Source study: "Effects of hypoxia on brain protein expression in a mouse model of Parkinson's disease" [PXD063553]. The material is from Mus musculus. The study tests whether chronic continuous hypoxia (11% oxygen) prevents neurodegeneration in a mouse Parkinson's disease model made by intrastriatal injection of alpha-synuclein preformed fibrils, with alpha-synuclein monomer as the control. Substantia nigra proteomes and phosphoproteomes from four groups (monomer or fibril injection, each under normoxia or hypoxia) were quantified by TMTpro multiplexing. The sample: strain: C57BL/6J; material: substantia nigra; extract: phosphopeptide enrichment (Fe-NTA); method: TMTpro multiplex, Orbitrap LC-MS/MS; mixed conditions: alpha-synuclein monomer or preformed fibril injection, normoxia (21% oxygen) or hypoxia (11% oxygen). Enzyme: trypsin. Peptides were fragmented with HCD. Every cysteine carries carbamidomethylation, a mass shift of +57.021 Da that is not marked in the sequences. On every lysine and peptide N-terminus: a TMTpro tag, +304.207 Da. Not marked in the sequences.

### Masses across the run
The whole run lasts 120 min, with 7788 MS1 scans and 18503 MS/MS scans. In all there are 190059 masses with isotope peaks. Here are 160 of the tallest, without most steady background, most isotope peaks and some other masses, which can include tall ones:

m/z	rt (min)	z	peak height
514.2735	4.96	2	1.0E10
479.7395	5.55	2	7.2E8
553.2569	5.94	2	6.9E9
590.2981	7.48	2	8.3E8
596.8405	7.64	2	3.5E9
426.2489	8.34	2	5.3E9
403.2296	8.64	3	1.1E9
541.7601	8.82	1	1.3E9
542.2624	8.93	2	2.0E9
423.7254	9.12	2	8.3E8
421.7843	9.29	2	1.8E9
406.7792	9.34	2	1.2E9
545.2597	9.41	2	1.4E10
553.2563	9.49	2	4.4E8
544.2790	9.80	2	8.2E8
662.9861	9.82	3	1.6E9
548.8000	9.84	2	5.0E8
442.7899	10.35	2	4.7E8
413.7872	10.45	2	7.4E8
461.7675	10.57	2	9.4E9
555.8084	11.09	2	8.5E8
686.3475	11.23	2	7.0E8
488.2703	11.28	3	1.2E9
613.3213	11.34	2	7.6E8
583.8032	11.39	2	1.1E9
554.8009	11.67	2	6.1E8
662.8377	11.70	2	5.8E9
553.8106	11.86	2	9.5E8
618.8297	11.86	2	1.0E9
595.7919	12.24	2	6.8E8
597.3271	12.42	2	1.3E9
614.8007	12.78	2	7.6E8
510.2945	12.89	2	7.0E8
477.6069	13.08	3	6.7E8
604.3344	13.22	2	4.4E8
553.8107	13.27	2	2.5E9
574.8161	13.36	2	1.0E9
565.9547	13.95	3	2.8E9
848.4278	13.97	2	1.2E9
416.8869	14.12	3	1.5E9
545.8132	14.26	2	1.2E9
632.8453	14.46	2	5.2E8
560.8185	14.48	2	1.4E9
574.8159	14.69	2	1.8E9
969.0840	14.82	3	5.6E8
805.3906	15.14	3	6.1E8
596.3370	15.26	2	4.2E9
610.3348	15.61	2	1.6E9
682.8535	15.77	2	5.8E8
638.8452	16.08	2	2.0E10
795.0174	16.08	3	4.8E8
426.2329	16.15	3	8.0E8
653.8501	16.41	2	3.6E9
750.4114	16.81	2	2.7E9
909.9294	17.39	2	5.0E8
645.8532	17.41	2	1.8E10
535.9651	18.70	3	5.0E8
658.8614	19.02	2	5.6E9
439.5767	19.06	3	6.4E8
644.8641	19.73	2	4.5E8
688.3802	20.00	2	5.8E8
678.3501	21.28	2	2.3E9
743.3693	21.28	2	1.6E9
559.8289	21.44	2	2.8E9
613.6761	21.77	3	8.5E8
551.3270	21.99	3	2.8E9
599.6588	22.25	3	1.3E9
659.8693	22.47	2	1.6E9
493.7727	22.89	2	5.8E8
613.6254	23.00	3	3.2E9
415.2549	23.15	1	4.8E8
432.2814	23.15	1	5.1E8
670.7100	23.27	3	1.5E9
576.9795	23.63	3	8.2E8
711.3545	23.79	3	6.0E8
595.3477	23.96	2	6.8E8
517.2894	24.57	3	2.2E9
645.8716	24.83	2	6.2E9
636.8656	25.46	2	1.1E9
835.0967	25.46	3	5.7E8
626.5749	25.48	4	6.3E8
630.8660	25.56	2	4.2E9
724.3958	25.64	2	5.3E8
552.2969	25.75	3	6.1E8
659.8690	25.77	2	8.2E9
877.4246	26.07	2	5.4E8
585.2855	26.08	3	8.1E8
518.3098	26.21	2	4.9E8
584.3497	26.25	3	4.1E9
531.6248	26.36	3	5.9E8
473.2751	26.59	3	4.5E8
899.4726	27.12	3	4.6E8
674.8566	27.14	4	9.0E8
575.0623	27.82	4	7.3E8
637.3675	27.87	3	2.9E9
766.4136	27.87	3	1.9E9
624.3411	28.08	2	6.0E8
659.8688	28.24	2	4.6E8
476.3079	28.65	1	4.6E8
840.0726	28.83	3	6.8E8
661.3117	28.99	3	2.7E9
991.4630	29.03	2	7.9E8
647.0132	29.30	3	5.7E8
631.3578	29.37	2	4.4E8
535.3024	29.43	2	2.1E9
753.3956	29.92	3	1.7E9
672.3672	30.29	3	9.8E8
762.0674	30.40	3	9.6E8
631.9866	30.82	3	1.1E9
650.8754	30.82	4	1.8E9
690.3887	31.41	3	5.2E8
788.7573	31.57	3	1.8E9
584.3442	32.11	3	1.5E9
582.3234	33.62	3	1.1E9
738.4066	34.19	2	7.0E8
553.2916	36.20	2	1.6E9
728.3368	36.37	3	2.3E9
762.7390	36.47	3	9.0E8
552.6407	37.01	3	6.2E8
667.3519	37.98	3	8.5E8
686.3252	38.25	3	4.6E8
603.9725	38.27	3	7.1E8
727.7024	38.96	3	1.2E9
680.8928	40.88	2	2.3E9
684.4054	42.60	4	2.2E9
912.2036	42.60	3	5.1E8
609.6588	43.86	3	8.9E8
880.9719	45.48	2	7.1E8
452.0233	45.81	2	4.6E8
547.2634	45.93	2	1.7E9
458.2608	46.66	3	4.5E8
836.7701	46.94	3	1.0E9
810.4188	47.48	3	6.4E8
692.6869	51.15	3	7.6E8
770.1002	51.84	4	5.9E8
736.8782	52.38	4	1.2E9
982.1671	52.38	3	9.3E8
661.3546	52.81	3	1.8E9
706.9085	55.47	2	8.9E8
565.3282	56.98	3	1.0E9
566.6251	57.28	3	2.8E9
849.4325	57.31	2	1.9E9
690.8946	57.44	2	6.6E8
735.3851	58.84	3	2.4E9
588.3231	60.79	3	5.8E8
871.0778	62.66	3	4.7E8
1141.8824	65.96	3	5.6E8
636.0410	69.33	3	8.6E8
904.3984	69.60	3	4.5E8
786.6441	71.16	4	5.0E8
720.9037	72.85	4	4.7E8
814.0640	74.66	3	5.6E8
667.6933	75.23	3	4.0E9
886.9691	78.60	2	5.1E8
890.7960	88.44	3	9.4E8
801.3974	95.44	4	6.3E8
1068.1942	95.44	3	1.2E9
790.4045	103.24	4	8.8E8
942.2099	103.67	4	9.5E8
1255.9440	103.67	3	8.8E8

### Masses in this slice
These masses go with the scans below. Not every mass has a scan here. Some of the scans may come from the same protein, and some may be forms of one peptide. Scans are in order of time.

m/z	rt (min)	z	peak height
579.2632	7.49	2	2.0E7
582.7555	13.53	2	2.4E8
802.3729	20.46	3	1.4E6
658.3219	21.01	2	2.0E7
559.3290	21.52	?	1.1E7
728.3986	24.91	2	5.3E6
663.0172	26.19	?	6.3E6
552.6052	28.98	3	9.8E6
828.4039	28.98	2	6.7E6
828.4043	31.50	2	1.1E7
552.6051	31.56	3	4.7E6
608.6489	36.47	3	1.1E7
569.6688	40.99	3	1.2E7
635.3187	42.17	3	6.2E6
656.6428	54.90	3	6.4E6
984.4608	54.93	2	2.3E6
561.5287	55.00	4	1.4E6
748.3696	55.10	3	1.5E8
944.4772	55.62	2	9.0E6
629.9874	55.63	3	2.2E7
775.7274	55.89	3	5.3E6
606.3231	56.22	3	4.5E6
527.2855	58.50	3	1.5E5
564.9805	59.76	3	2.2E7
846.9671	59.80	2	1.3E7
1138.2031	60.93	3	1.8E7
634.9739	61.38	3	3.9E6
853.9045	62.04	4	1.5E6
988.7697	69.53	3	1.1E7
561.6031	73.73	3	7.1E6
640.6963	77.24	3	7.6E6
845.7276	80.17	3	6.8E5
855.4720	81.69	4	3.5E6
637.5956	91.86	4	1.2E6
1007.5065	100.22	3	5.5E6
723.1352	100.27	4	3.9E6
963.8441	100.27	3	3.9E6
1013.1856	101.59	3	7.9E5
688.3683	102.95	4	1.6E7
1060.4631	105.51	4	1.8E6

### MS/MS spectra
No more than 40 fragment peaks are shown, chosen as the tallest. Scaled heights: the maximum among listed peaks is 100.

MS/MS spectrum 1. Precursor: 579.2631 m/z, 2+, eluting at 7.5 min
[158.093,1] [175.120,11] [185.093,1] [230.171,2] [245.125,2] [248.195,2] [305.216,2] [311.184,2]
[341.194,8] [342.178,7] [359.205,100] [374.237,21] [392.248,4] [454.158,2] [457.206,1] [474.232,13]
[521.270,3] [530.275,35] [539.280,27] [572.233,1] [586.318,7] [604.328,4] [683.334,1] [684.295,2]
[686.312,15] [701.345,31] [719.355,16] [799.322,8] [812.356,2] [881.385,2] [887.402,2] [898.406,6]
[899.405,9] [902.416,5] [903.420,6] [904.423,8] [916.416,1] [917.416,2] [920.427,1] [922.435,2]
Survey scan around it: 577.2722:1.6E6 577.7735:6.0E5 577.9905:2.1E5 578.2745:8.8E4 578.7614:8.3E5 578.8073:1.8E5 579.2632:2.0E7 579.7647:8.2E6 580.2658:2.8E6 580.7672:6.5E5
What each peak is: y3+ 359.205, p-H3PO4++ 530.275, b4-H3PO4+ 701.345, y6+ 686.312, y4+ 474.232, y1+ 175.120, y3-H2O+ 341.194, b4+ 799.322, y3-NH3+ 342.178, b3-H3PO4+ 586.318, b3+ 684.295, intact tag 305.216, y2-NH3+ 245.125, int PS 185.093, y5-NH3+ 572.233, y4-NH3+ 457.206, y1-NH3+ 158.093
First choice: S[Phospho]PDDPSR
Reliability: 99%
Protein: Alpha-enolase (Eno1, P17182)

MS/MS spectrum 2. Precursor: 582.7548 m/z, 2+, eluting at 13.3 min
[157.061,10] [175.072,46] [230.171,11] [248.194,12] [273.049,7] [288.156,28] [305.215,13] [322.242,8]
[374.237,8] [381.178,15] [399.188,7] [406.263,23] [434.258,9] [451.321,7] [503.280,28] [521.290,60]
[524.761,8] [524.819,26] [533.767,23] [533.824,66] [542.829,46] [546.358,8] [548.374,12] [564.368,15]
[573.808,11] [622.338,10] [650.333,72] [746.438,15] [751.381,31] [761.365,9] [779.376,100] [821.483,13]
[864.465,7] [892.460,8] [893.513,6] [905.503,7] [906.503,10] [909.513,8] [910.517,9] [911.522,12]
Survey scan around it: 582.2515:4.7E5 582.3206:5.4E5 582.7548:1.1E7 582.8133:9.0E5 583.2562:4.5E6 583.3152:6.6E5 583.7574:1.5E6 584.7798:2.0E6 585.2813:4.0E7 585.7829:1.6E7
What each peak is: b4+ 779.376, b3+ 650.333, b2+ 521.290, y2-H3PO4+ 175.072, a4+ 751.381, b2-H2O+ 503.280, y3-H3PO4+ 288.156, p-H3PO4++ 533.767, b1+ 406.263, intact tag 305.215, a3+ 622.338, b4-H2O+ 761.365, b5+ 892.460, a5+ 864.465, y2+ 273.049
First choice: TDEEIS[Phospho]S
Reliability: 80%
Not ruled out: TDEEISS[Phospho] (confidence 20%)
Protein: Syntaxin-binding protein 1 (Stxbp1, O08599)

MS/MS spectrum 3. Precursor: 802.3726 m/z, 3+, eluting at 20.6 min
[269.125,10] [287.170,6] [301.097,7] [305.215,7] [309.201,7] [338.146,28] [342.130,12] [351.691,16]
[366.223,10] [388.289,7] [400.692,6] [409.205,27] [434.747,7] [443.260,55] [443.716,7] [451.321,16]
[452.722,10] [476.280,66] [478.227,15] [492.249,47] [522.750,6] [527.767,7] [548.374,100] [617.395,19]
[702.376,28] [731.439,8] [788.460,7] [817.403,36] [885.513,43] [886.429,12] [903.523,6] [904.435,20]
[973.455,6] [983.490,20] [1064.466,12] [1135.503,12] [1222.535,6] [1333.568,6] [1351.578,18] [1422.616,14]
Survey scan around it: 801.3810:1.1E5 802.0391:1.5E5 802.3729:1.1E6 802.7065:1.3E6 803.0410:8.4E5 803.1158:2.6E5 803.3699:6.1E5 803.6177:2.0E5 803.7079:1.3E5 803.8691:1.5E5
What each peak is: y2+ 548.374, b2+ 476.280, y6-H3PO4++ 443.260, y6++ 492.249, y6-H3PO4+ 885.513, b5+ 817.403, b4+ 702.376, b6+ 904.435, y6+ 983.490, y3-H3PO4+ 617.395, b10+ 1351.578, y1+ 451.321, b11+ 1422.616, b7+ 1064.466, int PED 342.130, b8+ 1135.503, y5+ 886.429, y4-H3PO4++ 366.223, int PGN 269.125, y4-H3PO4+ 731.439, y5-H3PO4+ 788.460, y7++ 527.767, y3-H3PO4++ 309.201, intact tag 305.215, b9+ 1222.535, b10-H2O+ 1333.568, y16-H3PO4++ 973.455
First choice: GNPEDSCASEAPGNS[Phospho]PK
Reliability: 99%
Protein: Cystin-1 (Cys1, Q8R4T1)

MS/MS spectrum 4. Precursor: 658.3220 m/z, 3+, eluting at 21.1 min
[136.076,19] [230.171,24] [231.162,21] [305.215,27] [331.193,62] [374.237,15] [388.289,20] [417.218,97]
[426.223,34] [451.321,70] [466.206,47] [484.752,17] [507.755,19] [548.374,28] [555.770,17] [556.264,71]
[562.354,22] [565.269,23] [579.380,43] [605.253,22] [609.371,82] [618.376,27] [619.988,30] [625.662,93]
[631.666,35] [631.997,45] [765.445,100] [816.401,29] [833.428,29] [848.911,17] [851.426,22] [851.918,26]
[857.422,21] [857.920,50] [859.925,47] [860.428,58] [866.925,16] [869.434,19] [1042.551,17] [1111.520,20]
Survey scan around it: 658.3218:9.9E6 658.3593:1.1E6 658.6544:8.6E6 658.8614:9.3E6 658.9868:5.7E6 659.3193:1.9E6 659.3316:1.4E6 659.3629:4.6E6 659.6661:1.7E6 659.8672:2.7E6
What each peak is: y4+ 765.445, b5-H3PO4++ 417.218, p-H3PO4+++ 625.662, y1+ 451.321, b3-H3PO4++ 331.193, b5++ 466.206, y2+ 579.380, b5-H3PO4+ 833.428, intact tag 305.215, y2-NH3+ 562.354, b1++ 231.162, Imm-Y 136.076, y6+ 1042.551, b7-H3PO4++ 555.770
First choice: RMS[Phospho]GDYNGEQK
Reliability: 99%
Protein: Inactive phospholipase C-like protein 1 (Plcl1, Q3USB7)

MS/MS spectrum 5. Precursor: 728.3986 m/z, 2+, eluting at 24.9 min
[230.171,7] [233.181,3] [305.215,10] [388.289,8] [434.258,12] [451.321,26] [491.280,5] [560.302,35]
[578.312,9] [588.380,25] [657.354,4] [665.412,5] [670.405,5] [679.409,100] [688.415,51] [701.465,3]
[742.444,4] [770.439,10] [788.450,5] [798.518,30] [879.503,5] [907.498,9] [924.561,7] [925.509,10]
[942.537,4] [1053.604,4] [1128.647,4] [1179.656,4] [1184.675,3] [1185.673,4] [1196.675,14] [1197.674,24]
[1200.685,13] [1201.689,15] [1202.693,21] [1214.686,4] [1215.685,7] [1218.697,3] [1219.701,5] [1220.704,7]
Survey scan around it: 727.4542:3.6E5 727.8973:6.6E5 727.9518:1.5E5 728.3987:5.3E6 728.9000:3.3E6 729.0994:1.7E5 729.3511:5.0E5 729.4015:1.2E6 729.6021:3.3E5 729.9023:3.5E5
What each peak is: p-H3PO4++ 679.409, b3-H3PO4+ 560.302, y4+ 798.518, y1+ 451.321, y2+ 588.380, b1+ 434.258, intact tag 305.215, b5-H3PO4+ 770.439, b6-H3PO4+ 907.498, y6-H3PO4+ 924.561, b2+ 491.280, b4-H3PO4+ 657.354, y3+ 701.465
First choice: EGS[Phospho]PLHK
Reliability: 99%
Protein: CAP-Gly domain-containing linker protein 2 (Clip2, Q9Z0H8)

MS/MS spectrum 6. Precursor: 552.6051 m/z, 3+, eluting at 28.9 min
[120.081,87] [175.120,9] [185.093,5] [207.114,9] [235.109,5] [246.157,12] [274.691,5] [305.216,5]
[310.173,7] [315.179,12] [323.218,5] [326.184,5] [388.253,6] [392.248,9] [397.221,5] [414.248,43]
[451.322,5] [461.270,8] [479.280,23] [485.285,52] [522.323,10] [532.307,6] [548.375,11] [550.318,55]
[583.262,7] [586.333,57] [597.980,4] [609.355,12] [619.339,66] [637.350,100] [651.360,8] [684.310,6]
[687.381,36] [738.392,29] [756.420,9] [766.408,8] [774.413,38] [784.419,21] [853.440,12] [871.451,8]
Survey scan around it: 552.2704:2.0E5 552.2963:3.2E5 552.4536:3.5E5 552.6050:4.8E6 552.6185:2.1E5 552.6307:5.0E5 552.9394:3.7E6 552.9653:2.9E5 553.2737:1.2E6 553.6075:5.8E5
What each peak is: b4+ 637.350, Imm-F 120.081, b4-H2O+ 619.339, y6-H3PO4+ 586.333, b3+ 550.318, y5-H3PO4+ 485.285, y4-H3PO4+ 414.248, y8-H3PO4+ 774.413, y7-H3PO4+ 687.381, b2+ 479.280, b5+ 784.419, y3-H3PO4+ 315.179, a4+ 609.355, b6-H2O+ 853.440, y2+ 246.157, a3+ 522.323, a5+ 756.420, b1+ 392.248, int SF-CO 207.114, y1+ 175.120, b5-H2O+ 766.408, b2-H2O+ 461.270, b6+ 871.451, y5+ 583.262, y6+ 684.310, b3-H2O+ 532.307, intact tag 305.216, int SF 235.109
First choice: SSASFSTTAVS[Phospho]AR
Reliability: 99%
Protein: Syntaxin-binding protein 1 (Stxbp1, O08599)

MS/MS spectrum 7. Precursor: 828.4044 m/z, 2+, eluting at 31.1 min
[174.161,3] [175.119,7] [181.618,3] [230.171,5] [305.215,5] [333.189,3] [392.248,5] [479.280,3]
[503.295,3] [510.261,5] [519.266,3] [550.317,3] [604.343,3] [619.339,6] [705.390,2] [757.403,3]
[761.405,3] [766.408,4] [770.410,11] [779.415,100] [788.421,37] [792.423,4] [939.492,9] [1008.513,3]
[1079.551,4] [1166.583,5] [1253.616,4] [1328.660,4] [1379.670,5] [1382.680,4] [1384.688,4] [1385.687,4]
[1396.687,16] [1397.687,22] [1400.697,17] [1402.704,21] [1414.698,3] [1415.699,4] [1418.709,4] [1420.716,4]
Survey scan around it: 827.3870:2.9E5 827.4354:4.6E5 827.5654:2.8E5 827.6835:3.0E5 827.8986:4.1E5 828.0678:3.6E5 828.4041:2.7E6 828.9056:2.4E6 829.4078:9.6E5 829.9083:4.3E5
The same neutral mass as scan 6, in a different charge state, but 2 min later. A modification may sit on another residue here, which would move the fragments between the two sites. Recurring here: scan 6's b1+, b2+, b3+ and y1+.
What each peak is: p-H3PO4++ 779.415, y9+ 939.492, y1+ 175.119, b4-H3PO4+ 619.339, b1+ 392.248, y12-H3PO4+ 1166.583, intact tag 305.215, b5-H3PO4+ 766.408, y8+ 792.423, y11-H3PO4+ 1079.551, b2+ 479.280, y3+ 333.189, y10-H3PO4+ 1008.513, y5+ 503.295, y6+ 604.343, b3+ 550.317, y7+ 705.390
First choice: SSAS[Phospho]FSTTAVSAR
Reliability: 99%
Protein: Syntaxin-binding protein 1 (Stxbp1, O08599)

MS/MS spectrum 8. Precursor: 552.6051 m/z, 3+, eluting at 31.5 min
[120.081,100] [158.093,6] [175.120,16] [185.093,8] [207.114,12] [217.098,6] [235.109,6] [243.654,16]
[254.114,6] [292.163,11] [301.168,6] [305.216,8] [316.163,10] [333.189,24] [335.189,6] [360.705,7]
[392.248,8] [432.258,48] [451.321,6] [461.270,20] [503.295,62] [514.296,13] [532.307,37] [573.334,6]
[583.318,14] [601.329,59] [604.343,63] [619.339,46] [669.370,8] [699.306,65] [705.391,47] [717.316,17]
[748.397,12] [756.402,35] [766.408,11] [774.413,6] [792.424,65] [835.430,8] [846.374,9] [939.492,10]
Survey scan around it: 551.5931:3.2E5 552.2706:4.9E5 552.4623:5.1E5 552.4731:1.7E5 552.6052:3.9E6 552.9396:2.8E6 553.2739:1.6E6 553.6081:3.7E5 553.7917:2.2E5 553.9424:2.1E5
The same neutral mass as scan 7, in a different charge state and at about the same time. A modification may sit on another residue here, which would move the fragments between the two sites. Shared peaks include that scan's b1+, y1+, y3+, y5+, y6+, y7+, y8+ and y9+.
What each peak is: Imm-F 120.081, b4-H2O+ 699.306, y8+ 792.424, y6+ 604.343, y5+ 503.295, y4+ 432.258, y7+ 705.391, b4-H3PO4+ 619.339, b3-H3PO4+ 532.307, y3+ 333.189, b2-H3PO4+ 461.270, b4+ 717.316, y1+ 175.120, int SF-CO 207.114, b5-H3PO4+ 766.408, y3-NH3+ 316.163, y9+ 939.492, b5-H2O+ 846.374, intact tag 305.216, b1+ 392.248, y8-H2O+ 774.413, y1-NH3+ 158.093, int SF-H2O 217.098, int SF 235.109
First choice: SS[Phospho]ASFSTTAVSAR
Reliability: 95%
Protein: Syntaxin-binding protein 1 (Stxbp1, O08599)

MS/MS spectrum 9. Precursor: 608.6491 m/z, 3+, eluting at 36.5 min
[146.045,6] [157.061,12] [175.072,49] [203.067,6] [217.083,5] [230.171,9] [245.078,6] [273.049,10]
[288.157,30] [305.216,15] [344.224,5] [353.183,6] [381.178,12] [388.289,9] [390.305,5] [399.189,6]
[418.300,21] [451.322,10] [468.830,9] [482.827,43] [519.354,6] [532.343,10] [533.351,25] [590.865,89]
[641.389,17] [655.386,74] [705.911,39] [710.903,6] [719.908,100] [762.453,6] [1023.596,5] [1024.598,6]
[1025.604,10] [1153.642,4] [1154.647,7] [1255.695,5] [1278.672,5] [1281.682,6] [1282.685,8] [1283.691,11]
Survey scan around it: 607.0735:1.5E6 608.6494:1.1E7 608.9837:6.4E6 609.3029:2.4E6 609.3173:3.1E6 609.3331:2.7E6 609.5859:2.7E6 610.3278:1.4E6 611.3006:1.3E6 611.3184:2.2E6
What each peak is: b7++ 719.908, b5++ 590.865, b6++ 655.386, y2-H3PO4+ 175.072, b3++ 482.827, y3-H3PO4+ 288.157, b4++ 533.351, b1+ 418.300, intact tag 305.216, b2+ 532.343, y2+ 273.049, int DE 245.078, b7-H2O++ 710.903, int TD 217.083, a1+ 390.305
First choice: LNKTDEEIS[Phospho]S
Reliability: 60%
Not ruled out: LNKTDEEISS[Phospho] (confidence 35%)
Protein: Syntaxin-binding protein 1 (Stxbp1, O08599)

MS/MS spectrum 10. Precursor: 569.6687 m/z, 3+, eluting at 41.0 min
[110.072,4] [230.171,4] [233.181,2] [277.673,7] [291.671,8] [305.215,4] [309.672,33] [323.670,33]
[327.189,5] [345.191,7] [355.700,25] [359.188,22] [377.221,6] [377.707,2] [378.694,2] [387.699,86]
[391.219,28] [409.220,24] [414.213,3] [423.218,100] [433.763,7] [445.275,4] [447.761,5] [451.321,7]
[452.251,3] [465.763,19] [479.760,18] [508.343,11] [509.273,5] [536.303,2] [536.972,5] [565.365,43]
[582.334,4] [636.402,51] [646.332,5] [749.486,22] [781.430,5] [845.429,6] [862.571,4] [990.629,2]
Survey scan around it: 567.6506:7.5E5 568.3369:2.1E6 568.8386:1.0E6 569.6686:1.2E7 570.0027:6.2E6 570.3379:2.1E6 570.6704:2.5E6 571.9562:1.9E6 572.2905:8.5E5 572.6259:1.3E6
What each peak is: b6++ 423.218, b5++ 387.699, y4+ 636.402, y3+ 565.365, b3++ 323.670, b4++ 359.188, y5+ 749.486, b7++ 479.760, y2+ 508.343, y1+ 451.321, b6+ 845.429, b3+ 646.332, b6-CH4SO+ 781.430, b2+ 509.273, Imm-H 110.072, y6+ 862.571, b3-CH4SO+ 582.334, intact tag 305.215, b2-CH4SO+ 445.275, b1+ 452.251, b6-H2O++ 414.213, b5-H2O++ 378.694, b8++ 536.303, y8+ 990.629
First choice: M[Oxidation]GHAGAIIAGGK
Reliability: 99%
Protein: Succinate--CoA ligase [ADP/GDP-forming] subunit alpha, mitochondrial (Suclg1, Q9WUM5)

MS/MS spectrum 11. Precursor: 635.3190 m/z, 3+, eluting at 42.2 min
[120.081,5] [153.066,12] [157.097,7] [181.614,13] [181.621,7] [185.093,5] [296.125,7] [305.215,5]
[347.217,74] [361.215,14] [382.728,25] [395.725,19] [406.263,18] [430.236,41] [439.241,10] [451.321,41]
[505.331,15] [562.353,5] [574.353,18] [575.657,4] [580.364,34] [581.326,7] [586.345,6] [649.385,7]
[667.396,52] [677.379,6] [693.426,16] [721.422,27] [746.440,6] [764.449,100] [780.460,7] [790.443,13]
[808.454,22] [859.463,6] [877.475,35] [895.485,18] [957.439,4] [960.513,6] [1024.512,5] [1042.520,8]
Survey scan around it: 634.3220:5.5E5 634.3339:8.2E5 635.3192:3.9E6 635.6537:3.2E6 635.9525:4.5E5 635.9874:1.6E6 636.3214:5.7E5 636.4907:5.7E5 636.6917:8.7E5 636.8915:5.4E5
What each peak is: y4+ 764.449, y3+ 667.396, y1+ 451.321, y2+ 580.364, b4-H3PO4+ 721.422, y4++ 382.728, b5-H3PO4+ 808.454, b3-H3PO4+ 574.353, b1+ 406.263, b6-H3PO4+ 895.485, b2+ 505.331, b7-H3PO4+ 1042.520, y3-H2O+ 649.385, int PS-CO 157.097, y4-H2O+ 746.440, intact tag 305.215, Imm-F 120.081, int PS 185.093, y2-H2O+ 562.353
First choice: TVS[Phospho]FSSM[Oxidation]PSEK
Reliability: 95%
Protein: Inactive phospholipase C-like protein 1 (Plcl1, Q3USB7)

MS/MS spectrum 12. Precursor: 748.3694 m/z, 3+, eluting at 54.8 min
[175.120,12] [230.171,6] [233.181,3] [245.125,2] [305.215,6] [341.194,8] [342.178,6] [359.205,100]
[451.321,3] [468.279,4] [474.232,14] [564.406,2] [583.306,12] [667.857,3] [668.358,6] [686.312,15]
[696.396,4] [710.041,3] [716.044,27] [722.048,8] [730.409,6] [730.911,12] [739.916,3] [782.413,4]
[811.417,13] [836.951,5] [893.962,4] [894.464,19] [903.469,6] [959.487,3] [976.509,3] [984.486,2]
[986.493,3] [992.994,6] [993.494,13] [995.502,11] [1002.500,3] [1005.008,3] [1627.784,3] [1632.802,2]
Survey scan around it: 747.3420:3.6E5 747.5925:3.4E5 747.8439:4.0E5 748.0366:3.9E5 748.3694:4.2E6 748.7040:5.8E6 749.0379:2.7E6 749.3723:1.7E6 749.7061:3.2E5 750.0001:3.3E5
Compared with scan 1, the neutral mass is about 1085.57 Da heavier. Shared peaks include that scan's y1+, y3+, y4+ and y6+.
What each peak is: y3+ 359.205, y6+ 686.312, y4+ 474.232, b4+ 811.417, y1+ 175.120, b2+ 583.306, y3-H2O+ 341.194, y3-NH3+ 342.178, b7-H3PO4++ 730.409, intact tag 305.215, b10-H3PO4++ 893.962, b1+ 468.279, b3+ 696.396, y9-H3PO4++ 667.857, y2-NH3+ 245.125
First choice: YDLDFKS[Phospho]PDDPSR
Reliability: 99%
Protein: Alpha-enolase (Eno1, P17182)

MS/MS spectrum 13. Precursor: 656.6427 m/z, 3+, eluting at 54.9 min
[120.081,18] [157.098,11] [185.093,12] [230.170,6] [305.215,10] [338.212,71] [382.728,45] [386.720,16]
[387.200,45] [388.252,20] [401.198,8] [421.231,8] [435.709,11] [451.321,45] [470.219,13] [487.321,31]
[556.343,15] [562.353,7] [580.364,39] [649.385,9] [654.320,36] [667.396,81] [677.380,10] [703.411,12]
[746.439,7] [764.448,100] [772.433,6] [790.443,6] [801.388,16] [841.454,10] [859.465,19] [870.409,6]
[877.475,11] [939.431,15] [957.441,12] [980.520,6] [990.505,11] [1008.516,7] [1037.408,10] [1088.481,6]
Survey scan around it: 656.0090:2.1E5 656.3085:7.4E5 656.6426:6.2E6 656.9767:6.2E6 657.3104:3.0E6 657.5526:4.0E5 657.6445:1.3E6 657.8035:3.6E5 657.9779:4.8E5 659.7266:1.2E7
Relative to scan 11, this peptide measures about 63.97 Da heavier. Recurring here: scan 11's y1+, y2+, y3+, y4+ and y4++.
What each peak is: y4+ 764.448, y3+ 667.396, y4++ 382.728, y1+ 451.321, y2+ 580.364, b3-H3PO4+ 654.320, b2-H3PO4+ 487.321, Imm-F 120.081, b4-H3PO4+ 801.388, int PS 185.093, int PS-CO 157.098, y5-H2O+ 877.475, intact tag 305.215, y3-H2O+ 649.385, y2-H2O+ 562.353, y4-H2O+ 746.439
First choice: T[Phospho]VS[Phospho]FSSMPSEK
Reliability: 98%
Protein: Inactive phospholipase C-like protein 1 (Plcl1, Q3USB7)

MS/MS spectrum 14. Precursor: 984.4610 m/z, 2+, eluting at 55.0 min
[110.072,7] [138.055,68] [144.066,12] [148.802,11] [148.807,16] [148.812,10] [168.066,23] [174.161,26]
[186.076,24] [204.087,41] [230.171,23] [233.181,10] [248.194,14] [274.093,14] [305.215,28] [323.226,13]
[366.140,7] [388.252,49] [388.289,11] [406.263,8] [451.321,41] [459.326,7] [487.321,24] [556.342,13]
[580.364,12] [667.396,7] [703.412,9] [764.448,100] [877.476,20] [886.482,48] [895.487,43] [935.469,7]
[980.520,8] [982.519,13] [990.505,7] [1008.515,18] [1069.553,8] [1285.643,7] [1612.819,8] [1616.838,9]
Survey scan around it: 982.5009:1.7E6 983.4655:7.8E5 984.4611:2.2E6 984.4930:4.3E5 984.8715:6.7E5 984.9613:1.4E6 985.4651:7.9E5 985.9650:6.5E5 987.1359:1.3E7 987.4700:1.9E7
Same neutral mass as scan 13, at another charge and at about the same time. The peaks in common include scan 13's y1+, y2+, y3+ and y4+.
What each peak is: y4+ 764.448, y5+ 895.487, y1+ 451.321, intact tag 305.215, b2-H3PO4+ 487.321, y5-H2O+ 877.476, y6+ 982.519, y2+ 580.364, y7+ 1069.553, y3+ 667.396, y9-H3PO4+ 1285.643, p-H3PO4++ 935.469
First choice: T[Phospho]VS[Phospho]FSSMPSEK
Reliability: 95%
Protein: Inactive phospholipase C-like protein 1 (Plcl1, Q3USB7)

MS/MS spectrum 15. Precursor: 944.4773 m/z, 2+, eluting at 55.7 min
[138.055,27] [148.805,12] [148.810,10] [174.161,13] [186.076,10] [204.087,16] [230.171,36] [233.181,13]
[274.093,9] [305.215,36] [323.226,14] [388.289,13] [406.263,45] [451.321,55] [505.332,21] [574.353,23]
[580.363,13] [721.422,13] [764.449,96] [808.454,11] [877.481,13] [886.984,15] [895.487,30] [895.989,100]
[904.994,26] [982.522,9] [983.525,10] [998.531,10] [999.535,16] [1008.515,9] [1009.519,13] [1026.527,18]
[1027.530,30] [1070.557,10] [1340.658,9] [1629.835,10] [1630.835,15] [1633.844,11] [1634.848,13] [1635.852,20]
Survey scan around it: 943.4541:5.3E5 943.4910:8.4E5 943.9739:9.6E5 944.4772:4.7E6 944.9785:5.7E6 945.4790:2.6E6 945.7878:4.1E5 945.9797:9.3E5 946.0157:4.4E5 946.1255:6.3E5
Compared with scan 13, the neutral mass is about 79.97 Da lighter. Recurring here: that scan's y1+, y2+ and y4+.
What each peak is: y4+ 764.449, y1+ 451.321, b1+ 406.263, intact tag 305.215, y5+ 895.487, b3-H3PO4+ 574.353, b2+ 505.332, b7-H3PO4+ 1026.527, y2+ 580.363, b4-H3PO4+ 721.422, y5-H2O+ 877.481, b5-H3PO4+ 808.454, y6+ M+1 983.525, y6+ 982.522
First choice: TVS[Phospho]FSSMPSEK
Reliability: 90%
Not ruled out: TVSFS[Phospho]SMPSEK (confidence 5%)
Protein: Inactive phospholipase C-like protein 1 (Plcl1, Q3USB7)

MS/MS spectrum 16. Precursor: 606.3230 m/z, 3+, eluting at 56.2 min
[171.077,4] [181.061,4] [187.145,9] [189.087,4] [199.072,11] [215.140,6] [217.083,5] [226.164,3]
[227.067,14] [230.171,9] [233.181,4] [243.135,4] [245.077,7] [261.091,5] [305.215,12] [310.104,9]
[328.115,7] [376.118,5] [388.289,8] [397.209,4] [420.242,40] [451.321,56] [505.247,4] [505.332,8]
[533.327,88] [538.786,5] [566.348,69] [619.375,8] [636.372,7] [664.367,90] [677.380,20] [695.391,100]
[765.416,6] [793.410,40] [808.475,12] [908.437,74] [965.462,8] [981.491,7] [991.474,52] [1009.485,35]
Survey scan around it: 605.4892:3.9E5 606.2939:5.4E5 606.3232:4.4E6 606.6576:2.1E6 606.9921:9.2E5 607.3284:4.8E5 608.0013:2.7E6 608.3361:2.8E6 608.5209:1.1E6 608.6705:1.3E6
What each peak is: y3+ 695.391, b3+ 664.367, b2+ 533.327, b5+ 908.437, y2+ 566.348, y1+ 451.321, b6-H2O+ 991.474, b1+ 420.242, b4+ 793.410, b6+ 1009.485, y3-H2O+ 677.380, int ED-H2O 227.067, intact tag 305.215, y4+ 808.475, int DT-H2O 199.072, int TI-CO 187.145, a2+ 505.332, int ED 245.077, a3+ 636.372, a6+ 981.491, int TI 215.140, a4+ 765.416, int DT 217.083, int ME 261.091, int MED 376.118, int DT-CO 189.087, int IE 243.135, y1++ 226.164
First choice: DIMEDTIEDK
Reliability: 99%
Protein: Syntaxin-binding protein 1 (Stxbp1, O08599)

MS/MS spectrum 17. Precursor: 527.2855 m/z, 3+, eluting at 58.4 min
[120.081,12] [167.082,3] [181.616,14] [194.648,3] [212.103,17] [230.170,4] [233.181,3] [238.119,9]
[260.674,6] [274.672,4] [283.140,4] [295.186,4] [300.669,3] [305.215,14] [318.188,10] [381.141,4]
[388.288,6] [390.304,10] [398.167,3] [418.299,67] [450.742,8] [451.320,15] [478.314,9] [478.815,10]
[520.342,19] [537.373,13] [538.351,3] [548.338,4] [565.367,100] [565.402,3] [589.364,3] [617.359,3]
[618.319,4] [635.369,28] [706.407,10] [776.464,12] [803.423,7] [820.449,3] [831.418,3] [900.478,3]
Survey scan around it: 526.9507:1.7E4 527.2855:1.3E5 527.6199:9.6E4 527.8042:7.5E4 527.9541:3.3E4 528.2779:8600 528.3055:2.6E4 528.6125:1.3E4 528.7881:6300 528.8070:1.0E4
What each peak is: b2+ 565.367, b1+ 418.299, y3-H3PO4+ 635.369, y2-H3PO4+ 520.342, int PN 212.103, y1+ 451.320, intact tag 305.215, a2+ 537.373, Imm-F 120.081, b4+ 776.464, a1+ 390.304, y3-H3PO4++ 318.188, y4-H3PO4+ 706.407, y2-H3PO4++ 260.674, int PNA 283.140, y2+ 618.319, y5-H3PO4+ 820.449, int PNAD 398.167
First choice: LFPNADS[Phospho]K
Reliability: 99%
Protein: Mitogen-activated protein kinase 1 (Mapk1, P63085)

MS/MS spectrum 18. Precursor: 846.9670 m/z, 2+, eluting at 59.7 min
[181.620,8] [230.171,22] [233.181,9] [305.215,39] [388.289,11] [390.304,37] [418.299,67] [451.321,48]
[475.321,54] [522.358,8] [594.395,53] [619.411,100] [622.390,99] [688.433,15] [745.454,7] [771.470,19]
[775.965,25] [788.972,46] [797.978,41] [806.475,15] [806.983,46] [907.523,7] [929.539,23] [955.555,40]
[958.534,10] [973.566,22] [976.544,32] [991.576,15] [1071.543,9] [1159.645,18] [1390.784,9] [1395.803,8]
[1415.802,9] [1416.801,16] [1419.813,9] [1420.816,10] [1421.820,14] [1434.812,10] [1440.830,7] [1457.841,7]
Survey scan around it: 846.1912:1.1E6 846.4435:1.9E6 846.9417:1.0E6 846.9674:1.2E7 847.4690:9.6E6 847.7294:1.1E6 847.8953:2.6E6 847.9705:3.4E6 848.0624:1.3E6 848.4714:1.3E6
What each peak is: y3+ 619.411, b3+ 622.390, b1+ 418.299, b2+ 475.321, a3+ 594.395, y1+ 451.321, p-H3PO4++ 797.978, intact tag 305.215, a1+ 390.304, b7-H3PO4+ 976.544, y7-H3PO4+ 973.566, y4-H3PO4+ 688.433, b5+ 806.475, y7+ 1071.543, y2+ 522.358, b6+ 907.523
First choice: IGFPSTS[Phospho]PAK
Reliability: 99%
Protein: CAP-Gly domain-containing linker protein 2 (Clip2, Q9Z0H8)

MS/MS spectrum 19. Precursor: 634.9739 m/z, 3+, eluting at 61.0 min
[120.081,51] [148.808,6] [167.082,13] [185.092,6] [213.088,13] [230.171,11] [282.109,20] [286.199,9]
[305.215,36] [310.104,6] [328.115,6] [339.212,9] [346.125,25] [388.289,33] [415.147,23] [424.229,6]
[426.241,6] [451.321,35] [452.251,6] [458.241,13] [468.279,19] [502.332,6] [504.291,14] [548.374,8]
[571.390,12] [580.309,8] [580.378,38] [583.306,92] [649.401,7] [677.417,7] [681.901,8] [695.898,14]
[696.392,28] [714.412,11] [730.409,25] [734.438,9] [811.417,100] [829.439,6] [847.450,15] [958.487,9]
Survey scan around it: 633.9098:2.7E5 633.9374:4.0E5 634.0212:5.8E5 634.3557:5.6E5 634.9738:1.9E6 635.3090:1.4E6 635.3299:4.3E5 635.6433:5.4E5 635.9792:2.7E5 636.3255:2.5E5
Against scan 12, this peptide measures about 340.19 Da lighter. Recurring here: that scan's b1+, b2+, b3+ and b4+. Shifted by that mass: scan 12's y6+ to 346.125 (y3+ here).
What each peak is: b4+ 811.417, b2+ 583.306, Imm-F 120.081, int FK 580.378, intact tag 305.215, b3+ 696.392, b7-H3PO4++ 730.409, y3+ 346.125, y4-H3PO4+ 415.147, b1+ 468.279, y5-H3PO4+ 847.450, b6++ 695.898, int PD 213.088, b5+ 958.487, y3-H2O+ 328.115, y5-H3PO4++ 424.229, int PD-CO 185.092
First choice: YDLDFKS[Phospho]PDD
Reliability: 99%
Protein: Alpha-enolase (Eno1, P17182) (or a close relative)

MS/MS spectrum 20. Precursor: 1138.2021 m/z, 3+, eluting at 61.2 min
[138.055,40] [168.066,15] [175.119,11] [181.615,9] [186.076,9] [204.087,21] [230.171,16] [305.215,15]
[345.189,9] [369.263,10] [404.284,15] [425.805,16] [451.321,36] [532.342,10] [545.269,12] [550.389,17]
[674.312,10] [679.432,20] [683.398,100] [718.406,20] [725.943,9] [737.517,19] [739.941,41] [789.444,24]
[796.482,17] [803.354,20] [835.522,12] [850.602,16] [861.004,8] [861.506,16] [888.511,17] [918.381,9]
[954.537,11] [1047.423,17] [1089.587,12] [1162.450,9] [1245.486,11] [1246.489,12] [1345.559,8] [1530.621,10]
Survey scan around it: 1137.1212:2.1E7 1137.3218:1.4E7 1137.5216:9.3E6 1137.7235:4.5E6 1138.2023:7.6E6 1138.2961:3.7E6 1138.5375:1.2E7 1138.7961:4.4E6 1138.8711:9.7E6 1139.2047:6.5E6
What each peak is: b7++ 683.398, b8++ 739.941, b1+ 737.517, b9++ 796.482, b2++ 425.805, b2+ 850.602, b10++ M+1 861.506, intact tag 305.215, y1+ 175.119, b1++ 369.263, b10++ 861.004
First choice: KLPSESDLLEGEVTDEDEEAEM[Oxidation]S[Phospho]R
Reliability: 60%
Not ruled out: KLPSESDLLEGEVT[Phospho]DEDEEAEM[Oxidation]SR (confidence 30%)
Protein: Inactive phospholipase C-like protein 1 (Plcl1, Q3USB7)

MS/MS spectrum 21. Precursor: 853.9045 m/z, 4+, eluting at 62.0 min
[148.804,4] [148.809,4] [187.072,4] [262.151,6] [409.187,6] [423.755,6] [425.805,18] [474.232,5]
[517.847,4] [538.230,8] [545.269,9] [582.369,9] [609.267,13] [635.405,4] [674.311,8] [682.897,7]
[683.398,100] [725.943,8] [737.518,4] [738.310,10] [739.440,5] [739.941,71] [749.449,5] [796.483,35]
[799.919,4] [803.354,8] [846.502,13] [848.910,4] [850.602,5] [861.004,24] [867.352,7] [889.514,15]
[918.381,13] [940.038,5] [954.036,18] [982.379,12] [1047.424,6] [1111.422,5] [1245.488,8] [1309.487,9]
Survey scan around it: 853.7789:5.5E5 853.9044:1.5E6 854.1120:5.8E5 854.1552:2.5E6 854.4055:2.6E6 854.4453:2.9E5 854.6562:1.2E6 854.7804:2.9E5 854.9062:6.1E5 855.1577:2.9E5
What each peak is: b7++ 683.398, b8++ 739.941, b9++ 796.483, b10++ 861.004, b12++ 954.036, b2++ 425.805, b11++ 889.514, y5+ 609.267, y8-CH4SO+ 918.381, y8+ 982.379, y6+ 738.310, y11-H3PO4+ 1309.487, y5-CH4SO+ 545.269, b5++ 582.369, y7-CH4SO+ 803.354, y6-CH4SO+ 674.311, y4+ 538.230, y7+ 867.352, y3+ 409.187, y9-CH4SO+ 1047.424, y2+ 262.151, y9+ 1111.422, b2+ 850.602, y4-CH4SO+ 474.232, b1+ 737.518, b4++ 517.847, int EG 187.072
First choice: KLPSESDLLEGEVT[Phospho]DEDEEAEM[Oxidation]SR
Reliability: 99%
Protein: Inactive phospholipase C-like protein 1 (Plcl1, Q3USB7)

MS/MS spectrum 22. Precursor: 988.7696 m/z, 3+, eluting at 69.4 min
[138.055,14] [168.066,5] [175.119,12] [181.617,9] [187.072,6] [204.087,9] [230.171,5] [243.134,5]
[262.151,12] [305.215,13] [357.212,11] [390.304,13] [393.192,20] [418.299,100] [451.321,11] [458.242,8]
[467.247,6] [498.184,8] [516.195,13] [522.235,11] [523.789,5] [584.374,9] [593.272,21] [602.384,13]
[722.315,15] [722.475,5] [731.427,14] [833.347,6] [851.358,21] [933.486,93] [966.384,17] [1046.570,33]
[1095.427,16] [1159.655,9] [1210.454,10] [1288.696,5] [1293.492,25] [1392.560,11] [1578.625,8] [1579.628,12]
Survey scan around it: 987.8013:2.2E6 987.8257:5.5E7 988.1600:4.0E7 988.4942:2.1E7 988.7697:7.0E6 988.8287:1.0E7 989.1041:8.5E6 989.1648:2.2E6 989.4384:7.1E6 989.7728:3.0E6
What each peak is: b1+ 418.299, b6+ 933.486, b7+ 1046.570, y11-H3PO4+ 1293.492, y7+ 851.358, y5+ 593.272, y3+ 393.192, y8+ 966.384, y9+ 1095.427, y6+ 722.315, b4+ 731.427, a1+ 390.304, int PSESD 516.195, intact tag 305.215, b3+ 602.384, y14-H3PO4+ M+1 1579.628, y2+ 262.151, y1+ 175.119, y4+ 522.235, y12-H3PO4+ 1392.560, y10+ 1210.454, b3-H2O+ 584.374, b8+ 1159.655, y14-H3PO4+ 1578.625, int EG 187.072, y7-H2O+ 833.347, int LE 243.134, b9+ 1288.696
First choice: LPSESDLLEGEVT[Phospho]DEDEEAEMSR
Reliability: 99%
Protein: Inactive phospholipase C-like protein 1 (Plcl1, Q3USB7)

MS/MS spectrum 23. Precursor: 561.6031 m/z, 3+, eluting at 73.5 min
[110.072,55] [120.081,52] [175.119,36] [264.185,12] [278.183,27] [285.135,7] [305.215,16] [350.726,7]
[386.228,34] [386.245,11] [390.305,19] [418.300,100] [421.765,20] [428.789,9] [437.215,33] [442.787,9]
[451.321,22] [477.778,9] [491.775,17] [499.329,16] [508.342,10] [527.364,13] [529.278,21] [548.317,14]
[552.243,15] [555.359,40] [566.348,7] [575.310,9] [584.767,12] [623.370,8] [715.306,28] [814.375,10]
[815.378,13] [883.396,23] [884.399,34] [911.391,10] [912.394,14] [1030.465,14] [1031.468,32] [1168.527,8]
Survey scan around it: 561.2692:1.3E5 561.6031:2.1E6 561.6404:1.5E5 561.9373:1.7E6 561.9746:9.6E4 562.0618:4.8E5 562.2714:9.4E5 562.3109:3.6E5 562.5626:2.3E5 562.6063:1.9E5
What each peak is: b1+ 418.300, Imm-H 110.072, Imm-F 120.081, b2+ 555.359, y1+ 175.119, b4-H3PO4++ 386.228, y3+ 437.215, y5+ 715.306, b2++ 278.183, y7-H3PO4+ 883.396, a1+ 390.305, intact tag 305.215, y4+ 552.243, y8-H3PO4+ 1030.465, a2+ 527.364, y6+ 814.375, int HF 285.135
First choice: LHFS[Phospho]VYDFDR
Reliability: 99%
Protein: Synaptotagmin-3 (Syt3, O35681) (or a close relative)

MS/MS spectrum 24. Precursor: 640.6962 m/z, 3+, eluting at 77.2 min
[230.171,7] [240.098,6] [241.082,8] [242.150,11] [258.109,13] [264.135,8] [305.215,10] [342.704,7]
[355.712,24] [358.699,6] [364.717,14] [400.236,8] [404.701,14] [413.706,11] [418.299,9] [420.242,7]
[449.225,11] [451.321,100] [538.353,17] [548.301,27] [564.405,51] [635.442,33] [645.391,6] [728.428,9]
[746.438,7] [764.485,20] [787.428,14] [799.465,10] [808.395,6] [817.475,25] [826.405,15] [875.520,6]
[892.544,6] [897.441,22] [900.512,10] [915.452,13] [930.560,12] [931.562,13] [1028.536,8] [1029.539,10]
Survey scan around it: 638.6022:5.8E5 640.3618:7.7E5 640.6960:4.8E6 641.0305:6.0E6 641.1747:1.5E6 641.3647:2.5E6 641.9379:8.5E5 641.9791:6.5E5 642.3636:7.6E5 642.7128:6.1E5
What each peak is: y1+ 451.321, y2+ 564.405, y3+ 635.442, b6-H3PO4+ 817.475, b6-H2O+ 897.441, y4+ 764.485, b5-H2O+ 826.405, int QE 258.109, b6+ 915.452, b7-H3PO4+ M+1 931.562, b7-H3PO4+ 930.560, int LQ 242.150, intact tag 305.215, b7+ M+1 1029.539, b1+ 418.299, b7+ 1028.536, b5-H3PO4+ 746.438, y5-NH3+ 875.520, b4-H3PO4+ 645.391, int QE-H2O 240.098, y5+ 892.544
First choice: IS[Phospho]GTTALQEALK
Reliability: 75%
Not ruled out: ISGT[Phospho]TALQEALK (confidence 20%)
Protein: CAP-Gly domain-containing linker protein 2 (Clip2, Q9Z0H8) (or a close relative)

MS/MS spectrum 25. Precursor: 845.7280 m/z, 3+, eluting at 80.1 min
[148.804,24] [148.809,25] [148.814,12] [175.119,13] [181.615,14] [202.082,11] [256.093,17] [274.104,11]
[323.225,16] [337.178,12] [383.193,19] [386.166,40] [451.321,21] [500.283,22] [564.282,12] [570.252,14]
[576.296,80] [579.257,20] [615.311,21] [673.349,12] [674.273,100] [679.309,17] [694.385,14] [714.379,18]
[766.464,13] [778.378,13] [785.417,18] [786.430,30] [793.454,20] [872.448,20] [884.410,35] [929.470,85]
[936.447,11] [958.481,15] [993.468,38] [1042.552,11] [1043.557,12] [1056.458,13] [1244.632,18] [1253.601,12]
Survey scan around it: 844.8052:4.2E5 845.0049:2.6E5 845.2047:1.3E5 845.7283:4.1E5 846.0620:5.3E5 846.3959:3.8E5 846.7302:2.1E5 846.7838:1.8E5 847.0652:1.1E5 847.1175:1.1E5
What each peak is: b3+ 674.273, y9-CH4SO+ 929.470, b3-H3PO4+ 576.296, y9+ 993.468, b5+ 884.410, b5-H3PO4+ 786.430, y4-CH4SO+ 500.283, y5-CH4SO+ 615.311, y8-CH4SO+ 872.448, int DPLG 383.193, y6-CH4SO+ 714.379, y7-CH4SO+ 785.417, y5+ 679.309, int GDT-H2O 256.093, b7-H3PO4+ 958.481, y6+ 778.378, b7+ 1056.458, y1+ 175.119, b4-H3PO4+ 673.349, y4+ 564.282, y10-CH4SO+ M+1 1043.557, int GDT 274.104, int SN 202.082, y10-CH4SO+ 1042.552, y8+ 936.447
First choice: SS[Phospho]DPLGDTASNLGSAVDELM[Oxidation]R
Reliability: 80%
Not ruled out: S[Phospho]SDPLGDTASNLGSAVDELM[Oxidation]R (confidence 20%)
Protein: E3 ubiquitin-protein ligase HUWE1 (Huwe1, Q7TMY8)
Likely also present: GQGFVSEDEYLEISDIK/3 at m/z 846.45, with y1+ 451.321, b4+ 694.385, y4+ 766.464, b5+ 793.454, b9+ 1253.601

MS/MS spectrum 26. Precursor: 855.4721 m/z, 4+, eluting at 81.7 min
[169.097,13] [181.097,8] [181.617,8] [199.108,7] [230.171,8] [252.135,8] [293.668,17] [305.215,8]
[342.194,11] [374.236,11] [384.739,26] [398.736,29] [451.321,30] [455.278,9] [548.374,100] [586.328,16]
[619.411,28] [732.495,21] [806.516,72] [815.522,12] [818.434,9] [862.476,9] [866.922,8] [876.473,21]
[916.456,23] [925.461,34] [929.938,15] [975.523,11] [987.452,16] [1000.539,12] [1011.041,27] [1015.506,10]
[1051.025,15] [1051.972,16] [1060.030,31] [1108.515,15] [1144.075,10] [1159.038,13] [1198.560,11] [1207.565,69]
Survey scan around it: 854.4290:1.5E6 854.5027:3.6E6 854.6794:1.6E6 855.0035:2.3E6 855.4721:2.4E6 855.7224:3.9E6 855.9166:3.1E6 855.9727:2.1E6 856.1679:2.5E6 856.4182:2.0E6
What each peak is: y2+ 548.374, b14++ 925.461, b17++ 1060.030, y1+ 451.321, y3+ 619.411, b17-H3PO4++ 1011.041, b14-H2O++ 916.456, b14-H3PO4++ 876.473, y4+ 732.495, b17-H2O++ 1051.025, int AP 169.097, b7-H3PO4+ 1000.539, b16-H3PO4++ 975.523, b19++ 1144.075, b16-H2O++ 1015.506, b5+ 818.434, intact tag 305.215, int PT-H2O 181.097, b13-H2O++ 866.922, int PT 199.108
First choice: QEAGQIS[Phospho]PNRPTSVPTAPALSSIIAPK
Reliability: 85%
Not ruled out: something unlisted (confidence 15%)
Protein: TOM1-like protein 1 (Tom1l1, Q923U0)

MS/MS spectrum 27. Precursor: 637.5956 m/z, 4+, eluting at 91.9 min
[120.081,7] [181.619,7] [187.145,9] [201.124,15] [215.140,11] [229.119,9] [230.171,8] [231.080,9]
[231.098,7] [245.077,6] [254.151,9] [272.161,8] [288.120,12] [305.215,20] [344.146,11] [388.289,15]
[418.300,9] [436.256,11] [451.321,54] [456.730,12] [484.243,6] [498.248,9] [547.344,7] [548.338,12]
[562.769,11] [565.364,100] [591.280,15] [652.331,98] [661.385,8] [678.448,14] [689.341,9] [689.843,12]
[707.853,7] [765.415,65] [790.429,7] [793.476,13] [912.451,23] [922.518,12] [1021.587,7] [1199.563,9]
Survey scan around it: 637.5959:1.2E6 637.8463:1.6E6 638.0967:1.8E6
What each peak is: y2+ 565.364, b3+ 652.331, b4+ 765.415, y1+ 451.321, b5+ 912.451, intact tag 305.215, int DI-CO 201.124, y3+ 678.448, y4+ 793.476, y5+ 922.518, y2-NH3+ 548.338, int TEG 288.120, b1+ 436.256, int VED 344.146, int IT 215.140, int GIT-H2O 254.151, b8+ 1199.563, int DI 229.119, int IT-CO 187.145, int GIT 272.161, y6+ 1021.587, int TE 231.098, int ED 245.077
First choice: MTDIM[Oxidation]TEGITIVEDINK
Reliability: 99%
Protein: Syntaxin-binding protein 1 (Stxbp1, O08599)

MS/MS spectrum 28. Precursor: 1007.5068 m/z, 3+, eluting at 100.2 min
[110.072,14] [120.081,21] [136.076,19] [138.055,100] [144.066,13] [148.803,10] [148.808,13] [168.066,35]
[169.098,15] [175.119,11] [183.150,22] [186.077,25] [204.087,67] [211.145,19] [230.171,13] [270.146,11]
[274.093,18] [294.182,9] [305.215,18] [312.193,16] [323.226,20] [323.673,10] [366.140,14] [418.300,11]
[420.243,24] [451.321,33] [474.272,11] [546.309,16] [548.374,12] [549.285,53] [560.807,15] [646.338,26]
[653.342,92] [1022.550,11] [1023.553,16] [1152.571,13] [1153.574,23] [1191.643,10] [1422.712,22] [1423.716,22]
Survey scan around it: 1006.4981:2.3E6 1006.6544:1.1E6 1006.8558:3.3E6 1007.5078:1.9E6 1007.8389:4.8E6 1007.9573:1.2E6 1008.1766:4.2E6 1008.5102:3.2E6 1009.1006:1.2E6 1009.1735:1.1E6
What each peak is: y5+ 653.342, b2+ 549.285, b3+ 646.338, b1+ 420.243, Imm-F 120.081, intact tag 305.215, int PLT 312.193, y10+ 1152.571, b7-H3PO4+ 1022.550, int TPA 270.146, y1+ 175.119, int PLT-H2O 294.182
First choice: DEPPPLS[Phospho]PAPLTPATPSSLDPFFSR
Reliability: 70%
Not ruled out: DEPPPLSPAPLTPAT[Phospho]PSSLDPFFSR (confidence 10%); DEPPPLSPAPLT[Phospho]PATPSSLDPFFSR (confidence 5%)
Protein: E3 ubiquitin-protein ligase HUWE1 (Huwe1, Q7TMY8)

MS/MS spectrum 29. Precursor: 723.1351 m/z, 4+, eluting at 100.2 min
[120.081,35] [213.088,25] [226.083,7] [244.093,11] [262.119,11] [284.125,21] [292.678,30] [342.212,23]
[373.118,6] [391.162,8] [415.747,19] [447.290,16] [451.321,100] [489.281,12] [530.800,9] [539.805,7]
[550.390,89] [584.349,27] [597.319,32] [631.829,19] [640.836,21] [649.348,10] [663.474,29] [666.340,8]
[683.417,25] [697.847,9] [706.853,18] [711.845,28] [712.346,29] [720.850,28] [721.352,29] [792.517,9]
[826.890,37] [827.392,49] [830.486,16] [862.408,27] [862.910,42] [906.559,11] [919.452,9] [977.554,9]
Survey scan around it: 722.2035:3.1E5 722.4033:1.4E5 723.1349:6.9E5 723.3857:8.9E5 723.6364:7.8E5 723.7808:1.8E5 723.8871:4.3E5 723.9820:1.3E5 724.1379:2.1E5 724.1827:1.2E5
What each peak is: y1+ 451.321, y2+ 550.390, b12++ M+1 827.392, b13++ M+1 862.910, b12++ 826.890, Imm-F 120.081, b8++ 597.319, b3++ 292.678, b10++ M+1 721.352, y3+ 663.474, b10-H2O++ M+1 712.346, b10++ 720.850, b10-H2O++ 711.845, b13++ 862.408, b3+ 584.349, int PD 213.088, b4+ 683.417, b4++ 342.212, int PDA 284.125, b9++ 640.836, b9-H2O++ 631.829, b5++ 415.747, b5+ 830.486, b2+ 447.290, b6++ 489.281, int FN 262.119, int NE 244.093, y5+ 906.559, b7-H2O++ 530.800, y4+ 792.517, b6+ 977.554, int FNE 391.162, b7++ 539.805, int NE-H2O 226.083, int CPD 373.118
First choice: AAHVFFTDSCPDALFNELVK
Reliability: 99%
Protein: Syntaxin-binding protein 1 (Stxbp1, O08599)

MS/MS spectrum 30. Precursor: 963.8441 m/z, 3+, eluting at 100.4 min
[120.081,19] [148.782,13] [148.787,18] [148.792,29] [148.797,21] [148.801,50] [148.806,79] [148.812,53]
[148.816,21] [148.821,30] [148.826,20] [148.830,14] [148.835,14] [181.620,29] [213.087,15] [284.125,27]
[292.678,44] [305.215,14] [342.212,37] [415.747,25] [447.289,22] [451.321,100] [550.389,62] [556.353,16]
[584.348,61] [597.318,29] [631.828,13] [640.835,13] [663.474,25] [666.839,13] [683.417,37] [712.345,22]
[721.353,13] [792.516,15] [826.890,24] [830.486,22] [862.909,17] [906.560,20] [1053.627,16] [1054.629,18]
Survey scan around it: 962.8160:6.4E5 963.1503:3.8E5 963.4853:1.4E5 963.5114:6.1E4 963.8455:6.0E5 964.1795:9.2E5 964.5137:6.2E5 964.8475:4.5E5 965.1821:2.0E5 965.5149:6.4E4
The same neutral mass as scan 29, at another charge and at about the same time. The peaks in common include scan 29's b8++, b9++, b12++, y1+, y2+, y3+, y4+ and y5+.
What each peak is: y1+ 451.321, y2+ 550.389, b3+ 584.348, b3++ 292.678, b4+ 683.417, b4++ 342.212, b8++ 597.318, int PDA 284.125, b5++ 415.747, y3+ 663.474, b12++ 826.890, b2+ 447.289, b5+ 830.486, y5+ 906.560, Imm-F 120.081, y6+ M+1 1054.629, a3+ 556.353, y6+ 1053.627, int PD 213.087, y4+ 792.516, intact tag 305.215, b9-H2O++ 631.828, b9++ 640.835
First choice: AAHVFFTDSCPDALFNELVK
Reliability: 99%
Protein: Syntaxin-binding protein 1 (Stxbp1, O08599)

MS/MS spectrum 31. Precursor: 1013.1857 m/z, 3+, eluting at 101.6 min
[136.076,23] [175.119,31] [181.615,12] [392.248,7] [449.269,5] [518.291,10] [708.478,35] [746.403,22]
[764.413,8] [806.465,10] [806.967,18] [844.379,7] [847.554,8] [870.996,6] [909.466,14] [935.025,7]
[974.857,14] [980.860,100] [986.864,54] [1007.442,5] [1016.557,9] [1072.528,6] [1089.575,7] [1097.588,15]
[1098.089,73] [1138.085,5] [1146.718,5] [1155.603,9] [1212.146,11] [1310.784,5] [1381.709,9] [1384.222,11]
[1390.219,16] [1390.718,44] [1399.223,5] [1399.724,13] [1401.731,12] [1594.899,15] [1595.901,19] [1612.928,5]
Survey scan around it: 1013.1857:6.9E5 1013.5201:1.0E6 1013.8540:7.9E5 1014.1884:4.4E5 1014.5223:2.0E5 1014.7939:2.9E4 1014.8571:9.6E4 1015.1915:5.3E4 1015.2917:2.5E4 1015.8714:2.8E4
What each peak is: y6+ 708.478, y1+ 175.119, Imm-Y 136.076, b5-H3PO4+ 746.403, y13-NH3+ M+1 1595.901, y13++ M+1 806.967, y17++ 1097.588, y13-NH3+ 1594.899, b6-H3PO4+ 909.466, b3-H3PO4+ 518.291, y13++ 806.465, y7-NH3+ 847.554, b1+ 392.248, b5+ 844.379, b7-H3PO4+ 1072.528, y9-NH3+ 1146.718, b6+ 1007.442, b2+ 449.269
First choice: SGS[Phospho]LDYYQQPGMYWIRPPLLIR
Reliability: 90%
Protein: non-specific serine/threonine protein kinase (Dclk1, H7BX36)

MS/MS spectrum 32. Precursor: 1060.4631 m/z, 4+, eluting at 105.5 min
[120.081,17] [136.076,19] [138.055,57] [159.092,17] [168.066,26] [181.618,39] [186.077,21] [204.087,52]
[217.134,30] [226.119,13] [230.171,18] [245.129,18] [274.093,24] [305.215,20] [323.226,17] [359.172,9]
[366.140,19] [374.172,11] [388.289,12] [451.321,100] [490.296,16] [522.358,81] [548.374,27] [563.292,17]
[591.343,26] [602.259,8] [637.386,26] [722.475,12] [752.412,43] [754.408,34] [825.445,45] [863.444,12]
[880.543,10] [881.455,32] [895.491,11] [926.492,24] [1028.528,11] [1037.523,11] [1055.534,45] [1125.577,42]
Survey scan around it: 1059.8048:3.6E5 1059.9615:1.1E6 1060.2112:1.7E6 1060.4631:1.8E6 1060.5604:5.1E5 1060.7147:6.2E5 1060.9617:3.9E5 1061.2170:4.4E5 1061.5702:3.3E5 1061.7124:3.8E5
What each peak is: none made
First choice: unknown

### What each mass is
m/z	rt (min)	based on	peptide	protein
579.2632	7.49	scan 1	S[Phospho]PDDPSR	Eno1
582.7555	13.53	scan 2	TDEEIS[Phospho]S (site uncertain)	Stxbp1
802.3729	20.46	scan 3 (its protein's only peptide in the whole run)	GNPEDSCASEAPGNS[Phospho]PK	Cys1 (rests on one peptide)
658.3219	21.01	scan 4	RMS[Phospho]GDYNGEQK	Plcl1
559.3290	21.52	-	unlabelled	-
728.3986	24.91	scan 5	EGS[Phospho]PLHK	Clip2
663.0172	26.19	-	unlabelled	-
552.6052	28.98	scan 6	SSASFSTTAVS[Phospho]AR	Stxbp1
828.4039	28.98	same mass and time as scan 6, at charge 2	SSASFSTTAVS[Phospho]AR	Stxbp1
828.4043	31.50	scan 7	SSAS[Phospho]FSTTAVSAR	Stxbp1
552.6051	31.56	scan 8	SS[Phospho]ASFSTTAVSAR	Stxbp1
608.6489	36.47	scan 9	LNKTDEEIS[Phospho]S (site uncertain)	Stxbp1
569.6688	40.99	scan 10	M[Oxidation]GHAGAIIAGGK	Suclg1
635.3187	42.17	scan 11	TVS[Phospho]FSSM[Oxidation]PSEK	Plcl1
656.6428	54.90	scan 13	T[Phospho]VS[Phospho]FSSMPSEK	Plcl1
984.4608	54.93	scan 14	T[Phospho]VS[Phospho]FSSMPSEK	Plcl1
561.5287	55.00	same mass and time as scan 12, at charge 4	YDLDFKS[Phospho]PDDPSR	Eno1
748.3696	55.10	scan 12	YDLDFKS[Phospho]PDDPSR	Eno1
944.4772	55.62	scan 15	TVS[Phospho]FSSMPSEK (site uncertain)	Plcl1
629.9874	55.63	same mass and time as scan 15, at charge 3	TVS[Phospho]FSSMPSEK (site uncertain)	Plcl1
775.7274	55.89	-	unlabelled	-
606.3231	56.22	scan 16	DIMEDTIEDK	Stxbp1
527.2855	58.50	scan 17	LFPNADS[Phospho]K	Mapk1
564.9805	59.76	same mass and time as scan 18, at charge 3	IGFPSTS[Phospho]PAK	Clip2
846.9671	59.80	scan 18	IGFPSTS[Phospho]PAK	Clip2
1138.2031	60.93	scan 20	KLPSESDLLEGEVTDEDEEAEM[Oxidation]S[Phospho]R (site uncertain)	Plcl1
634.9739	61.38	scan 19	YDLDFKS[Phospho]PDD	Eno1 (or a close relative)
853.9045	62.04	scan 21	KLPSESDLLEGEVT[Phospho]DEDEEAEM[Oxidation]SR	Plcl1
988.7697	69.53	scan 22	LPSESDLLEGEVT[Phospho]DEDEEAEMSR	Plcl1
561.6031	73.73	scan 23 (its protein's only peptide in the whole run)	LHFS[Phospho]VYDFDR	Syt3 (or a close relative) (rests on one peptide)
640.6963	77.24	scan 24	IS[Phospho]GTTALQEALK (site uncertain)	Clip2 (or a close relative)
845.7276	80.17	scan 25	SS[Phospho]DPLGDTASNLGSAVDELM[Oxidation]R (site uncertain)	Huwe1
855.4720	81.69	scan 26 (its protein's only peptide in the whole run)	QEAGQIS[Phospho]PNRPTSVPTAPALSSIIAPK	Tom1l1 (rests on one peptide)
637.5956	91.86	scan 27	MTDIM[Oxidation]TEGITIVEDINK	Stxbp1
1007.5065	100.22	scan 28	DEPPPLS[Phospho]PAPLTPATPSSLDPFFSR (site uncertain)	Huwe1
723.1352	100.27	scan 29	AAHVFFTDSCPDALFNELVK	Stxbp1
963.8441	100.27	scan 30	AAHVFFTDSCPDALFNELVK	Stxbp1
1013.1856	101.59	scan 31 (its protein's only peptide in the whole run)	SGS[Phospho]LDYYQQPGMYWIRPPLLIR	Dclk1 (rests on one peptide)
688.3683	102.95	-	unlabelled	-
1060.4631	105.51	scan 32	unlabelled	-

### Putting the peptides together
- Scans 1, 12 and 19: 3 peptides of Alpha-enolase (Eno1, P17182). These scans cover residues 257-269 of its 434 residues. 1 of the peptides could also come from a close relative.
- Scans 2, 6, 7, 8, 9, 16, 27, 29 and 30: 6 peptides of Syntaxin-binding protein 1 (Stxbp1, O08599). These scans cover residues 47-63, 101-120, 484-493, 506-518 and 585-594 of its 594 residues.
- Scans 4, 11, 13, 14, 15, 20, 21 and 22: 4 peptides of Inactive phospholipase C-like protein 1 (Plcl1, Q3USB7). These scans cover residues 94-104 and 544-578 of its 1096 residues.
- Scans 5, 18 and 24: 3 peptides of CAP-Gly domain-containing linker protein 2 (Clip2, Q9Z0H8). These scans cover residues 41-47, 289-298 and 352-363 of its 1047 residues. 1 of the peptides could also come from a close relative.
- Scans 25 and 28: 2 peptides of E3 ubiquitin-protein ligase HUWE1 (Huwe1, Q7TMY8). These scans cover residues 648-668 and 3916-3940 of its 4377 residues.